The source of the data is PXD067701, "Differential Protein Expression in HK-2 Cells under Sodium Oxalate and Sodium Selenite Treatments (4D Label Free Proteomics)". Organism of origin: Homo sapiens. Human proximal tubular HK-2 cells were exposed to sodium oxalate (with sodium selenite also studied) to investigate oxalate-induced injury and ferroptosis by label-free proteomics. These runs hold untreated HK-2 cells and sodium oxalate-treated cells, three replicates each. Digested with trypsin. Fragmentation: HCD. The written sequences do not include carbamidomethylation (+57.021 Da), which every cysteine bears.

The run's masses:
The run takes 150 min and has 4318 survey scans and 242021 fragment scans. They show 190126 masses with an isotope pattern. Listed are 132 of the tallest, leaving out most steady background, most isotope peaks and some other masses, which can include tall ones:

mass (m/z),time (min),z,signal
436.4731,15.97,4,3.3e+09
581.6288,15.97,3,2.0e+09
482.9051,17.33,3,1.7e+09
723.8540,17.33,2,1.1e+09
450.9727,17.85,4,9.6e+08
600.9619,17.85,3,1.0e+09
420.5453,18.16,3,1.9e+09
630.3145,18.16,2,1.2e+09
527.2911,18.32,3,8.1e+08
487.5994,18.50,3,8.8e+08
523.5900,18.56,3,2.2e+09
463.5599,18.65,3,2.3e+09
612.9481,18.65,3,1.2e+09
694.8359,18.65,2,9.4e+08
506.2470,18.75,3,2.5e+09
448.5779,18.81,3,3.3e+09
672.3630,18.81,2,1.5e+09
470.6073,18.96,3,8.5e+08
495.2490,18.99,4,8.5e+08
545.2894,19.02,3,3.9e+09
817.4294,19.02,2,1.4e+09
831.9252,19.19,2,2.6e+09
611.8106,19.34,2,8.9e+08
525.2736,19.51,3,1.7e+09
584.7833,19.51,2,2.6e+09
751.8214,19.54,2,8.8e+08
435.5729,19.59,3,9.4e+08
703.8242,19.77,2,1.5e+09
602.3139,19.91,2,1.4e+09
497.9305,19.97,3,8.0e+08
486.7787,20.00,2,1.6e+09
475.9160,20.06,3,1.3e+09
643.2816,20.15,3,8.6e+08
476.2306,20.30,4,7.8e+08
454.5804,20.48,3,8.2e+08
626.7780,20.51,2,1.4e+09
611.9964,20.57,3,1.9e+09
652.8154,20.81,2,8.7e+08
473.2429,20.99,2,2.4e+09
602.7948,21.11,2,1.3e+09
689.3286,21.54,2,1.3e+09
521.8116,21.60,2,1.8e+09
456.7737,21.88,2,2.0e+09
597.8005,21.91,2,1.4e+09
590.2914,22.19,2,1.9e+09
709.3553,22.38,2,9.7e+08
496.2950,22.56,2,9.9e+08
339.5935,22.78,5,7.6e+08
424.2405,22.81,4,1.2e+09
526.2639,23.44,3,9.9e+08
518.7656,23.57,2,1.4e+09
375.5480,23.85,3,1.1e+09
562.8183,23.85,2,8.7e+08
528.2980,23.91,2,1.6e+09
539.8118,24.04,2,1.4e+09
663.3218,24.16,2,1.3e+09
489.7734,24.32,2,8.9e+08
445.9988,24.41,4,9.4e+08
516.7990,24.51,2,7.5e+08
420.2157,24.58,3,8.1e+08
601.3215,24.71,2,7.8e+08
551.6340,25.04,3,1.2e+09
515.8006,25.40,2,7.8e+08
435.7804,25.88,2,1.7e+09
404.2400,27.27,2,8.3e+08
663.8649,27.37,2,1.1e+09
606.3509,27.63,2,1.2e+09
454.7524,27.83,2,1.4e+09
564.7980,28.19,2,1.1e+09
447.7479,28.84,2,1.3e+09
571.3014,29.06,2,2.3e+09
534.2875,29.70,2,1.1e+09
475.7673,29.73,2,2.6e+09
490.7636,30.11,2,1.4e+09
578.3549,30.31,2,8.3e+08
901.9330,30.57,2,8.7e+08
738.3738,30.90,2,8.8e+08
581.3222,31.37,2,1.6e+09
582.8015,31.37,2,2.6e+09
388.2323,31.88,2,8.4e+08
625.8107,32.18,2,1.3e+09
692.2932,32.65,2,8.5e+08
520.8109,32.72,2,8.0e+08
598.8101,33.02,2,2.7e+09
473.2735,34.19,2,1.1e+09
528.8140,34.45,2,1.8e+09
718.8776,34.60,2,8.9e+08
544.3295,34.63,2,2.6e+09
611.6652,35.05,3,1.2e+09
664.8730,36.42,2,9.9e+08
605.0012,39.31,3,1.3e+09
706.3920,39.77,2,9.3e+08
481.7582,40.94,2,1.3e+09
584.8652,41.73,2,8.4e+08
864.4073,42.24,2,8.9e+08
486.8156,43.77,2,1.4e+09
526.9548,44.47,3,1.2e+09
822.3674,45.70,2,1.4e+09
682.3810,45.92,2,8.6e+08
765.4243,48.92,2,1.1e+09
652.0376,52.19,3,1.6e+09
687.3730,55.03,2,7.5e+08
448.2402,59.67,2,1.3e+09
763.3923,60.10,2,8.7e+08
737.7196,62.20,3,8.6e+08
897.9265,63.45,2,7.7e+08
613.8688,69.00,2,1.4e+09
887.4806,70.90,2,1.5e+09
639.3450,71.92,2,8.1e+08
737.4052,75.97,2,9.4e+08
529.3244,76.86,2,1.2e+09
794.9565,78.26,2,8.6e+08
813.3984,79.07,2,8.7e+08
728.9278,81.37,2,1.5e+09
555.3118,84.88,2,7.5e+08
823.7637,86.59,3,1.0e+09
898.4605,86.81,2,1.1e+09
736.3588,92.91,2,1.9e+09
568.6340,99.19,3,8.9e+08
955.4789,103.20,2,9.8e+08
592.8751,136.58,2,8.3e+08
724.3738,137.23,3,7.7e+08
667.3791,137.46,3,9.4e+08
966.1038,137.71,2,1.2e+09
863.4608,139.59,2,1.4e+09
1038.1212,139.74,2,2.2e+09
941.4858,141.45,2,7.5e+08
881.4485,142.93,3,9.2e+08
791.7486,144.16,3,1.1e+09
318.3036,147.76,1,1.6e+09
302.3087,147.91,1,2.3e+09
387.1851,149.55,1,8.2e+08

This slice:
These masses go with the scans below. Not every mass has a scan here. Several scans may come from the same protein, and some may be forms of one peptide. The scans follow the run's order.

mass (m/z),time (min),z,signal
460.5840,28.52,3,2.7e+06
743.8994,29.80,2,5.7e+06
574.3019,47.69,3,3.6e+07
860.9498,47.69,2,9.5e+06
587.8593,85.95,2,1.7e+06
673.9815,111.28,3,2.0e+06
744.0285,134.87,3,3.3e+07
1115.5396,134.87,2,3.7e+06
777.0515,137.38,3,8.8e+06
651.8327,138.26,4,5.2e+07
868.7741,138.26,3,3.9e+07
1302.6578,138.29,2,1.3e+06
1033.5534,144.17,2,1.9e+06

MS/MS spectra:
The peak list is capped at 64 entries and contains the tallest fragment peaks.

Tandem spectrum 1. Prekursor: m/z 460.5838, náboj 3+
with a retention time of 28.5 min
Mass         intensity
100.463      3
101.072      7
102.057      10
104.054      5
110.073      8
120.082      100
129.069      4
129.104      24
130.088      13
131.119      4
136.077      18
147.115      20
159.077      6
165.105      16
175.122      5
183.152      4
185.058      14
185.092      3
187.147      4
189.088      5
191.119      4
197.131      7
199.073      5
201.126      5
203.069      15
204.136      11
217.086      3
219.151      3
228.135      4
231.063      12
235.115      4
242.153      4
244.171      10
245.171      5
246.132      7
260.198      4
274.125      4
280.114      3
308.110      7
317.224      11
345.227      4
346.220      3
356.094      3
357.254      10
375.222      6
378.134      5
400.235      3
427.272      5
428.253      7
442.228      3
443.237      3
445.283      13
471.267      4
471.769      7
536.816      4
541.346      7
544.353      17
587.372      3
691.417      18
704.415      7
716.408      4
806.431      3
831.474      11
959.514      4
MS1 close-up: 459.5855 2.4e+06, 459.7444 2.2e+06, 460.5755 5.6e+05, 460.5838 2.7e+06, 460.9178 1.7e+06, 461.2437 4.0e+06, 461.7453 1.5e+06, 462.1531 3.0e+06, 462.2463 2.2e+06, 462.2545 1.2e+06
Ions assigned: 147.115 -> y1 +K, 260.198 -> y2 +L, 357.254 -> y3 +P, 831.474 -> y7, 536.816 -> y9^2+ +LQ, 308.110 -> b2 +FC, 129.104 -> y1-H2O, 130.088 -> y1-NH3, 471.267 -> y8-H2O^2+, 471.769 -> y8-NH3^2+, 280.114 -> a2, 101.072 -> imm Q, 120.082 -> imm F
Plausible peptides: {"FCLQSCVKPLK": 0.98}
Source protein: Glutaminase kidney isoform, mitochondrial (GLS, O94925)

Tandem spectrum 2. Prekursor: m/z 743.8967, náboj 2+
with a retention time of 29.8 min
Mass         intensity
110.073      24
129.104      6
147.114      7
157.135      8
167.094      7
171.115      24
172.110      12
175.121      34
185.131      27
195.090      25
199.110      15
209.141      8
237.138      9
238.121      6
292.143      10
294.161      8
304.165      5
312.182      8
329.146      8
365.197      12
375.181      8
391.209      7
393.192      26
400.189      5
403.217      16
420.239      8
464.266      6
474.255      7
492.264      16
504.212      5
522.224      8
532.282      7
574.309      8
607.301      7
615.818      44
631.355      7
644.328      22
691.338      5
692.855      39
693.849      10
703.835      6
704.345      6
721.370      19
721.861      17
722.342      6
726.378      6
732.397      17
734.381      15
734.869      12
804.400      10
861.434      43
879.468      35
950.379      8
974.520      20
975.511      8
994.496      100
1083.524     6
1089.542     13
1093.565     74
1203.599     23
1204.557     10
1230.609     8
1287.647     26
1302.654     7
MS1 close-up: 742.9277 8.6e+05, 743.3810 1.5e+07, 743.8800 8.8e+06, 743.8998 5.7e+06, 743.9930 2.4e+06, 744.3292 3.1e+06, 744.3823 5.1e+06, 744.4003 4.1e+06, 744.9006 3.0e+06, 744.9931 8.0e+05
Ions assigned: 175.121 -> y1 +R, 312.182 -> y2 +H, 574.309 -> y4 +YV, 804.400 -> y6 +TE, 861.434 -> y7 +G, 974.520 -> y8 +L, 1089.542 -> y9 +D, 1203.599 -> y10 +N, 1302.654 -> y11 +V, 185.131 -> b2 +IA, 157.135 -> a2, 329.146 -> int(VND), 400.189 -> int(AVND), 110.073 -> imm H
Plausible peptides: {"IAVNDLGTEYVHR": 0.99}
Source protein: Glutaminase kidney isoform, mitochondrial (GLS, O94925)

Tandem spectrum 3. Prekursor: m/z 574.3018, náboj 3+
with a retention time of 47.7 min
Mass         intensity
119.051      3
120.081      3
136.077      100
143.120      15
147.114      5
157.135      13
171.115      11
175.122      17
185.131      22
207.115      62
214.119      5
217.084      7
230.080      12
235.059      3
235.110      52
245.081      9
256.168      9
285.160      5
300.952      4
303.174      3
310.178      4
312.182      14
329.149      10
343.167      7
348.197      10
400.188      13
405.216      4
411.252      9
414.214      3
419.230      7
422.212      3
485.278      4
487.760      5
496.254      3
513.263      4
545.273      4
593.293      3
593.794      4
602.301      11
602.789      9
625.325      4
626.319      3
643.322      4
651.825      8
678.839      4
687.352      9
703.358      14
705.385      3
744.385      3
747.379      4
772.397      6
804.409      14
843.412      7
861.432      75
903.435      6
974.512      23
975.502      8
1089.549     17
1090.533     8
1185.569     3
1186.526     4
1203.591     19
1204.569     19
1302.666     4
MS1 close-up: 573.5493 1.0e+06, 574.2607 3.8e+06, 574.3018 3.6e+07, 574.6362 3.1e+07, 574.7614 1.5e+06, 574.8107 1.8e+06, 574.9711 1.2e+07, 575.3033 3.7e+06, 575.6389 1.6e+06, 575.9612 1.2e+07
Relative to scan 2, this peptide measures about 234.10 Da heavier. Shared peaks include that scan's y1, y2, y6, y7, y8, y9, y10 and y11. Moved by the same mass: scan 2's b2 to 419.230 (b4 here).
Ions assigned: 175.122 -> y1 +R, 312.182 -> y2 +H, 411.252 -> y3 +V, 703.358 -> y5 +EY, 804.409 -> y6 +T, 861.432 -> y7 +G, 974.512 -> y8 +L, 487.760 -> y8^2+, 1089.549 -> y9 +D, 545.273 -> y9^2+, 1203.591 -> y10 +N, 602.301 -> y10^2+, 1302.666 -> y11 +V, 651.825 -> y11^2+, 687.352 -> y12^2+ +A, 235.110 -> b2 +YA, 348.197 -> b3 +I, 419.230 -> b4 +A, 747.379 -> b7 +VND, 843.412 -> y7-H2O, 422.212 -> y7-H2O^2+, 1185.569 -> y10-H2O, 593.293 -> y10-H2O^2+, 593.794 -> y10-NH3^2+, 643.322 -> y11-NH3^2+, 678.839 -> y12-NH3^2+, 207.115 -> a2, 143.120 -> int(AV-CO), 157.135 -> int(AI-CO), 171.115 -> int(AV), 185.131 -> int(AI), 214.119 -> int(VN), 230.080 -> int(ND), 256.168 -> int(AIA), 285.160 -> int(AVN), 329.149 -> int(VND), 343.167 -> int(NDL), 400.188 -> int(AVND), 136.077 -> imm Y
Plausible peptides: {"YAIAVNDLGTEYVHR": 0.99}
Source protein: Glutaminase kidney isoform, mitochondrial (GLS, O94925)

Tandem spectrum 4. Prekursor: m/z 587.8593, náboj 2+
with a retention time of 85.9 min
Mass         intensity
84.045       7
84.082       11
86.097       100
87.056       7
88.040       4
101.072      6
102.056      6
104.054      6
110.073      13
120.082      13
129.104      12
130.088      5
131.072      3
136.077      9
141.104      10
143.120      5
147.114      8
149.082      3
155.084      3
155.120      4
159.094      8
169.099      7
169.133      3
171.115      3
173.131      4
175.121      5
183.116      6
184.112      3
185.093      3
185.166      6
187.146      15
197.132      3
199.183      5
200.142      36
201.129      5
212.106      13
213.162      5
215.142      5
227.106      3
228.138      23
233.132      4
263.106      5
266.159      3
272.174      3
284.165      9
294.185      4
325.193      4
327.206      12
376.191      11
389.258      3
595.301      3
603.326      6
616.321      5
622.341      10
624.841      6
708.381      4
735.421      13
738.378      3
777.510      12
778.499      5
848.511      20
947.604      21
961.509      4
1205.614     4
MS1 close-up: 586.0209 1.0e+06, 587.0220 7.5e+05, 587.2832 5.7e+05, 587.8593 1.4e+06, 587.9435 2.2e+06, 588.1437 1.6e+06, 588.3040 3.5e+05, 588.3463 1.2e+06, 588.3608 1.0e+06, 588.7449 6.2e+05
Ions assigned: 175.121 -> y1 +R, 622.341 -> y5, 735.421 -> y6 +L, 848.511 -> y7 +L, 228.138 -> b2 +NI, 327.206 -> b3 +V, 87.056 -> a1, 200.142 -> a2, 185.166 -> int(IV-CO), 187.146 -> int(LT-CO), 197.132 -> int(LT-H2O), 213.162 -> int(IV), 215.142 -> int(LT), 84.045 -> imm Q-NH3, 86.097 -> imm L/I, 101.072 -> imm Q, 120.082 -> imm F
Plausible peptides: {"NIVLLTQAFR": 0.98}
Source protein: Glutaminase kidney isoform, mitochondrial (GLS, O94925) (or a close relative)

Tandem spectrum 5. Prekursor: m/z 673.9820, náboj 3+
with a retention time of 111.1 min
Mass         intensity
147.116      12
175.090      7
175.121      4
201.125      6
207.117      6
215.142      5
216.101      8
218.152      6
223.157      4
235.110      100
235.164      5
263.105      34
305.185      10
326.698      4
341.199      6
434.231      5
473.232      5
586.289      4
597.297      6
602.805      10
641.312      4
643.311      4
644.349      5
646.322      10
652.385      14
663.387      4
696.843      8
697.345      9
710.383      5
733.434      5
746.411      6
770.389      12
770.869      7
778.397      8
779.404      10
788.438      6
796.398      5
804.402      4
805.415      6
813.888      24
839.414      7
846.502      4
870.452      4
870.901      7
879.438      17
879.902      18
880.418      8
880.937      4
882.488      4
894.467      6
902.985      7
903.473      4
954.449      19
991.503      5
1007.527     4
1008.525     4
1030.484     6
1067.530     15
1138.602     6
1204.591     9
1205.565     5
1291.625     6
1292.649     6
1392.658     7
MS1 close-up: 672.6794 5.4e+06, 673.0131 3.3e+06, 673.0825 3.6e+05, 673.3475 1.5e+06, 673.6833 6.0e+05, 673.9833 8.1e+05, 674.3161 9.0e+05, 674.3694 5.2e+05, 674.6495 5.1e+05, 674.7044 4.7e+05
Ions assigned: 147.116 -> y1 +K, 218.152 -> y2 +A, 305.185 -> y3 +S, 434.231 -> y4 +E, 597.297 -> y5 +Y, 710.383 -> y6 +L, 839.414 -> y7 +E, 954.449 -> y8 +D, 1067.530 -> y9 +I, 1204.591 -> y10 +H, 602.805 -> y10^2+, 1291.625 -> y11 +S, 646.322 -> y11^2+, 1392.658 -> y12 +T, 696.843 -> y12^2+, 770.389 -> y13^2+ +F, 813.888 -> y14^2+ +S, 263.105 -> b2 +DF, 201.125 -> y2-NH3, 870.901 -> y15-NH3^2+, 235.110 -> a2, 697.345 -> y12^2+ iso1
Plausible peptides: {"DFMSFTSHIDELYESAK": 0.99}
Source protein: Glutaminase kidney isoform, mitochondrial (GLS, O94925)

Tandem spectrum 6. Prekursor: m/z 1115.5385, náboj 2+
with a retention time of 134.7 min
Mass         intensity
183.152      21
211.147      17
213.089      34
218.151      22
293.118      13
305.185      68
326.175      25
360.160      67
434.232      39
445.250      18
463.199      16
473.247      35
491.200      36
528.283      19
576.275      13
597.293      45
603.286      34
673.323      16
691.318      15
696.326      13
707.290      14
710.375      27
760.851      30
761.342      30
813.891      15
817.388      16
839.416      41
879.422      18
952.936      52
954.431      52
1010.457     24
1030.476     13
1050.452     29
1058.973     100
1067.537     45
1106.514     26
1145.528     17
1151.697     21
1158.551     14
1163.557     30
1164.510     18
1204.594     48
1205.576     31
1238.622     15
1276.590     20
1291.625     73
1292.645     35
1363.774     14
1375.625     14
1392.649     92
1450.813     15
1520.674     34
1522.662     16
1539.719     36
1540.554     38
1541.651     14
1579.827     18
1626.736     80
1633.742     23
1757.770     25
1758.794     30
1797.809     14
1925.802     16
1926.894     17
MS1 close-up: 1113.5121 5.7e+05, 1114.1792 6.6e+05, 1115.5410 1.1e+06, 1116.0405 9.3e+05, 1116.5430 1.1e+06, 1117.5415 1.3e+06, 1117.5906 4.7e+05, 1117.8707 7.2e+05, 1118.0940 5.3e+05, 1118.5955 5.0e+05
Compared with scan 5, the neutral mass is about 210.14 Da heavier. The peaks in common include scan 5's y6, y7, y8, y9, y10, y11, y12 and y14^2+. Moved by the same mass: that scan's b2 to 473.247 (b4 here).
Ions assigned: 218.151 -> y2 +AK, 305.185 -> y3 +S, 434.232 -> y4 +E, 597.293 -> y5 +Y, 710.375 -> y6 +L, 839.416 -> y7 +E, 954.431 -> y8 +D, 1067.537 -> y9 +I, 1204.594 -> y10 +H, 1291.625 -> y11 +S, 1392.649 -> y12 +T, 1539.719 -> y13 +F, 1626.736 -> y14 +S, 813.891 -> y14^2+, 879.422 -> y15^2+ +M, 952.936 -> y16^2+ +F, 1010.457 -> y17^2+ +D, 1058.973 -> y18^2+ +P, 211.147 -> b2 +IP, 326.175 -> b3 +D, 473.247 -> b4 +F, 691.318 -> b6 +MS, 1276.590 -> b11, 696.326 -> b12^2+ +D, 1520.674 -> b13 +E, 760.851 -> b13^2+, 1633.742 -> b14 +L, 817.388 -> b14^2+, 1375.625 -> y12-NH3, 1050.452 -> y18-NH3^2+, 1145.528 -> b10-H2O, 183.152 -> a2, 445.250 -> a4, 1106.514 -> p-H2O^2+, 213.089 -> int(PD), 360.160 -> int(PDF), 491.200 -> int(PDFM)
Plausible peptides: {"IPDFMSFTSHIDELYESAK": 0.99}
Source protein: Glutaminase kidney isoform, mitochondrial (GLS, O94925)

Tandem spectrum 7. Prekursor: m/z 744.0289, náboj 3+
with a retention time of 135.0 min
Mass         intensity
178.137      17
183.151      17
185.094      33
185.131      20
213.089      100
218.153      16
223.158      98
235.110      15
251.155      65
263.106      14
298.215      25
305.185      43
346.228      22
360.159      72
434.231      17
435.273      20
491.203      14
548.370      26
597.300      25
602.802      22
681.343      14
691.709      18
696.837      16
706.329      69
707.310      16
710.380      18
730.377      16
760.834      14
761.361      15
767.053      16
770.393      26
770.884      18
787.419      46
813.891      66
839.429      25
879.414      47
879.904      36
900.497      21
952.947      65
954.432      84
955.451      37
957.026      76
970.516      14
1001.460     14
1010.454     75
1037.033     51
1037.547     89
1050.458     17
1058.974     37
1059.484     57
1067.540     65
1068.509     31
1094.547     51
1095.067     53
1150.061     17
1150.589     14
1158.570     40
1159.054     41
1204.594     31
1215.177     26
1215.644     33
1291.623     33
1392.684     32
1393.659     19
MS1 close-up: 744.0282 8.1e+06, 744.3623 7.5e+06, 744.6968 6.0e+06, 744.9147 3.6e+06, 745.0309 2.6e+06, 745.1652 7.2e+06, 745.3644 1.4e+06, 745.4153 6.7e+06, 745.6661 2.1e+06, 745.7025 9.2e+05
The same neutral mass as scan 6, at another charge and at about the same time. Shared peaks include scan 6's y9, y10, y11, y14^2+, y15^2+, y16^2+, y17^2+ and y18^2+.
Ions assigned: 218.153 -> y2 +AK, 305.185 -> y3 +S, 434.231 -> y4 +E, 597.300 -> y5 +Y, 710.380 -> y6 +L, 839.429 -> y7 +E, 954.432 -> y8 +D, 1067.540 -> y9 +I, 1204.594 -> y10 +H, 602.802 -> y10^2+, 1291.623 -> y11 +S, 1392.684 -> y12 +T, 696.837 -> y12^2+, 813.891 -> y14^2+ +SF, 879.414 -> y15^2+ +M, 952.947 -> y16^2+ +F, 1010.454 -> y17^2+ +D, 1058.974 -> y18^2+ +P, 706.329 -> y18^3+, 760.834 -> b13^2+, 761.361 -> y13-H2O^2+, 1001.460 -> y17-H2O^2+, 1050.458 -> y18-NH3^2+, 183.151 -> a2, 360.159 -> int(PDF), 491.203 -> int(PDFM), 1059.484 -> y18^2+ iso1
Plausible peptides: {"IPDFMSFTSHIDELYESAK": 0.99}
Source protein: Glutaminase kidney isoform, mitochondrial (GLS, O94925)

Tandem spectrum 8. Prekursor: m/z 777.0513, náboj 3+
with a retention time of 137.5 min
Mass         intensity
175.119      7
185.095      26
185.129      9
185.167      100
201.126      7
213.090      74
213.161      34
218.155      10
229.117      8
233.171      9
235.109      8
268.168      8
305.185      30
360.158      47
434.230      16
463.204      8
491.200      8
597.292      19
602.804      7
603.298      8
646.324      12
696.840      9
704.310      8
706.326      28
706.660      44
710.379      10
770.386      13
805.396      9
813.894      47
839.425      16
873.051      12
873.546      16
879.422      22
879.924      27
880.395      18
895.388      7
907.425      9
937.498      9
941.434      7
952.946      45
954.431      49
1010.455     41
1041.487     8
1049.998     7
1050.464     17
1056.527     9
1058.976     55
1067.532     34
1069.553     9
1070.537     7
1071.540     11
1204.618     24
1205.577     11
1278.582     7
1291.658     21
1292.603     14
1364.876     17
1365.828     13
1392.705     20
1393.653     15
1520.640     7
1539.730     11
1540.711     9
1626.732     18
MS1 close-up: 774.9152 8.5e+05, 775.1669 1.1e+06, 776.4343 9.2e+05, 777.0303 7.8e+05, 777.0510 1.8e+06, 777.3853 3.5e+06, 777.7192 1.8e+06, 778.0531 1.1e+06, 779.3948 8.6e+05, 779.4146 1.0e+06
Relative to scan 7, this peptide measures about 99.07 Da heavier. Recurring here: scan 7's y10^2+, y12^2+, y14^2+, y15^2+, y16^2+, y17^2+, y18^2+ and y18^3+.
Ions assigned: 218.155 -> y2 +AK, 305.185 -> y3 +S, 434.230 -> y4 +E, 597.292 -> y5 +Y, 710.379 -> y6 +L, 839.425 -> y7 +E, 954.431 -> y8 +D, 1067.532 -> y9 +I, 602.804 -> y10^2+ +H, 646.324 -> y11^2+ +S, 696.840 -> y12^2+ +T, 1539.730 -> y13 +F, 770.386 -> y13^2+, 1626.732 -> y14 +S, 813.894 -> y14^2+, 879.422 -> y15^2+ +M, 952.946 -> y16^2+ +F, 1010.455 -> y17^2+ +D, 1058.976 -> y18^2+ +P, 706.326 -> y18^3+, 213.161 -> b2 +VI, 201.126 -> y2-NH3, 1049.998 -> y18-H2O^2+, 1050.464 -> y18-NH3^2+, 185.167 -> a2, 185.095 -> int(PD-CO), 213.090 -> int(PD), 235.109 -> int(SF), 360.158 -> int(PDF), 491.200 -> int(PDFM), 706.660 -> y18^3+ iso1, 879.924 -> y15^2+ iso1
Plausible peptides: {"VIPDFMSFTSHIDELYESAK": 0.99}
Source protein: Glutaminase kidney isoform, mitochondrial (GLS, O94925)

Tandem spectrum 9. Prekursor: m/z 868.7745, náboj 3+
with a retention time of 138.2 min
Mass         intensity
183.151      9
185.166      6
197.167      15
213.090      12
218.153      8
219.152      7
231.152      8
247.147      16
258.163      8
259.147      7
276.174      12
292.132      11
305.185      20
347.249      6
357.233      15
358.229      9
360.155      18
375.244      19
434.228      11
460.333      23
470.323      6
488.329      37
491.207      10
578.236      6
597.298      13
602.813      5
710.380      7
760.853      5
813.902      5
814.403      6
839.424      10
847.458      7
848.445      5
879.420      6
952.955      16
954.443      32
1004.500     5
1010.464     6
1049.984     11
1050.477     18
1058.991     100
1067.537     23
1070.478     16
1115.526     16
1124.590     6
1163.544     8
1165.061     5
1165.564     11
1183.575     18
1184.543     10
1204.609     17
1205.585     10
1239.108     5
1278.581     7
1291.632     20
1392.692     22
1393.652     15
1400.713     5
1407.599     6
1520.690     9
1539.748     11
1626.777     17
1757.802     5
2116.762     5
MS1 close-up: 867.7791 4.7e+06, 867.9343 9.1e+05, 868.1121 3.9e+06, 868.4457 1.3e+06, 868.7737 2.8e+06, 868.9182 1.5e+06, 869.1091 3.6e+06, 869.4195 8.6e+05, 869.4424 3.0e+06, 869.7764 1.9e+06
Compared with scan 8, this peptide measures about 275.17 Da heavier. Shared peaks include scan 8's y9, y10^2+, y13, y14^2+, y15^2+, y16^2+, y17^2+ and y18^2+. Shifted by that mass: that scan's b2 to 488.329 (b4 here).
Ions assigned: 218.153 -> y2 +AK, 305.185 -> y3 +S, 434.228 -> y4 +E, 597.298 -> y5 +Y, 710.380 -> y6 +L, 839.424 -> y7 +E, 954.443 -> y8 +D, 1067.537 -> y9 +I, 1204.609 -> y10 +H, 602.813 -> y10^2+, 1291.632 -> y11 +S, 1392.692 -> y12 +T, 1539.748 -> y13 +F, 1626.777 -> y14 +S, 813.902 -> y14^2+, 1757.802 -> y15 +M, 879.420 -> y15^2+, 952.955 -> y16^2+ +F, 1010.464 -> y17^2+ +D, 1058.991 -> y18^2+ +P, 1115.526 -> y19^2+ +I, 1165.061 -> y20^2+ +V, 276.174 -> b2 +KF, 375.244 -> b3 +V, 488.329 -> b4 +I, 1400.713 -> b12, 1004.500 -> b17^2+, 1049.984 -> y18-H2O^2+, 1050.477 -> y18-NH3^2+, 258.163 -> b2-H2O, 259.147 -> b2-NH3, 357.233 -> b3-H2O, 470.323 -> b4-H2O, 347.249 -> a3, 460.333 -> a4, 213.090 -> int(PD), 219.152 -> int(FV-CO), 247.147 -> int(FV), 578.236 -> int(PDFMS), 814.403 -> y14^2+ iso1, 1165.564 -> y20^2+ iso1
Plausible peptides: {"KFVIPDFMSFTSHIDELYESAK": 0.99}
Source protein: Glutaminase kidney isoform, mitochondrial (GLS, O94925)

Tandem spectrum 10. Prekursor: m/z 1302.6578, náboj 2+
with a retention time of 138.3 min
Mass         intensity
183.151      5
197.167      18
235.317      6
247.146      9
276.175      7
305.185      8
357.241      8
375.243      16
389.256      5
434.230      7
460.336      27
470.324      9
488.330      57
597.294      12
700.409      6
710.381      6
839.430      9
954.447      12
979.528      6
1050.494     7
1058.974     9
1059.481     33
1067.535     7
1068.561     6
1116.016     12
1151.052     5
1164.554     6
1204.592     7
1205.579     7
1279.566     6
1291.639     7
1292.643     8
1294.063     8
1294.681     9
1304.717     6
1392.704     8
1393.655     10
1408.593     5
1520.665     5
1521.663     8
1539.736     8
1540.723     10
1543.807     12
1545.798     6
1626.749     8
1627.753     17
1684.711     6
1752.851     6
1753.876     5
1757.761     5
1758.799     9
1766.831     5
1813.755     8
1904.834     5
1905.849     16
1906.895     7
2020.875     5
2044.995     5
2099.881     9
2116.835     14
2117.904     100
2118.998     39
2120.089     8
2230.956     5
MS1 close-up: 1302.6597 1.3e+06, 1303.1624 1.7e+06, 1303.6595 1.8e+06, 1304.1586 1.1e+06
The same neutral mass as scan 9, in a different charge state and at about the same time. Recurring here: scan 9's y8, y9, y10, y11, y12, y13, y14 and y18^2+.
Ions assigned: 305.185 -> y3 +SAK, 434.230 -> y4 +E, 597.294 -> y5 +Y, 710.381 -> y6 +L, 839.430 -> y7 +E, 954.447 -> y8 +D, 1067.535 -> y9 +I, 1204.592 -> y10 +H, 1291.639 -> y11 +S, 1392.704 -> y12 +T, 1539.736 -> y13 +F, 1626.749 -> y14 +S, 1058.974 -> y18^2+, 276.175 -> b2 +KF, 375.243 -> b3 +V, 488.330 -> b4 +I, 700.409 -> b6 +PD, 1050.494 -> y9-NH3, 470.324 -> b4-H2O, 460.336 -> a4, 1292.643 -> y11 iso1
Plausible peptides: {"KFVIPDFMSFTSHIDELYESAK": 0.99}
Source protein: Glutaminase kidney isoform, mitochondrial (GLS, O94925)

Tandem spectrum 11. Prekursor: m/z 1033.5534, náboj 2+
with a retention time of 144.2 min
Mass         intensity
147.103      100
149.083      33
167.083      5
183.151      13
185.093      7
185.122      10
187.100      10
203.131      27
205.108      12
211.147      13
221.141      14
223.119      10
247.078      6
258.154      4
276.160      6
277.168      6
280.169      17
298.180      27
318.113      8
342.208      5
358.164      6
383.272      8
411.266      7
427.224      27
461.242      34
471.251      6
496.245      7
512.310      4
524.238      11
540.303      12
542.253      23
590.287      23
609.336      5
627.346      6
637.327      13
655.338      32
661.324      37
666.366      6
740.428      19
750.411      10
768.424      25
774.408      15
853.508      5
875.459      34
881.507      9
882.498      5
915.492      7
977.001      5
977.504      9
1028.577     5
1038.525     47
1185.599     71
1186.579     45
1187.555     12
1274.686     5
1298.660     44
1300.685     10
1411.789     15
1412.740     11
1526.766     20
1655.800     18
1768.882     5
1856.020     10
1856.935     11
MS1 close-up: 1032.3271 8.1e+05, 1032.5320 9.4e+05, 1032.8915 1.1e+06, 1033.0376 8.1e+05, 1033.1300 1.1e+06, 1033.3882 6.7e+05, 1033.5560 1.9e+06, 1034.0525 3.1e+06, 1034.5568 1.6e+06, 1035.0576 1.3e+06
Ions assigned: 276.160 -> y2 +EK, 461.242 -> y4 +GQ, 590.287 -> y5 +E, 661.324 -> y6 +A, 774.408 -> y7 +I, 875.459 -> y8 +T, 1038.525 -> y9 +Y, 1185.599 -> y10 +F, 977.001 -> y17^2+, 211.147 -> b2 +LP, 298.180 -> b3 +S, 411.266 -> b4 +L, 540.303 -> b5 +E, 655.338 -> b6 +D, 768.424 -> b7 +L, 881.507 -> b8 +L, 1028.577 -> b9 +F, 280.169 -> b3-H2O, 637.327 -> b6-H2O, 750.411 -> b7-H2O, 1274.686 -> b11-H2O, 183.151 -> a2, 383.272 -> a4, 627.346 -> a6, 740.428 -> a7, 853.508 -> a8, 167.083 -> int(PS-H2O), 185.093 -> int(PS), 342.208 -> int(DLL), 358.164 -> int(LED), 427.224 -> int(PSLE), 471.251 -> int(LEDL), 542.253 -> int(PSLED), 977.504 -> y17^2+ iso1
Plausible peptides: {"LPSLEDLLFYTIAEGQEK": 0.99}
Source protein: Glutaminase kidney isoform, mitochondrial (GLS, O94925)

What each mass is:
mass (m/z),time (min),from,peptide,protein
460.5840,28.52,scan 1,FCLQSCVKPLK,GLS
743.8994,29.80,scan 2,IAVNDLGTEYVHR,GLS
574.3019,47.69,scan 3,YAIAVNDLGTEYVHR,GLS
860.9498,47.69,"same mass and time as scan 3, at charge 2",YAIAVNDLGTEYVHR,GLS
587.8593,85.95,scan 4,NIVLLTQAFR,GLS (or a close relative)
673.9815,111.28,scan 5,DFMSFTSHIDELYESAK,GLS
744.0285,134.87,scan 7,IPDFMSFTSHIDELYESAK,GLS
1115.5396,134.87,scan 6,IPDFMSFTSHIDELYESAK,GLS
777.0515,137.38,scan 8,VIPDFMSFTSHIDELYESAK,GLS
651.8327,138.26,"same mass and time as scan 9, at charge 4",KFVIPDFMSFTSHIDELYESAK,GLS
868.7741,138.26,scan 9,KFVIPDFMSFTSHIDELYESAK,GLS
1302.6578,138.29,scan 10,KFVIPDFMSFTSHIDELYESAK,GLS
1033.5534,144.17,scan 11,LPSLEDLLFYTIAEGQEK,GLS

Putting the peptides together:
- Scans 1, 2, 3, 4, 5, 6, 7, 8, 9, 10 and 11: 9 peptides of Glutaminase kidney isoform, mitochondrial (GLS, O94925). These scans cover residues 136-153, 207-216, 218-239 and 282-307 of its 669 residues. 1 of the peptides could also come from a close relative.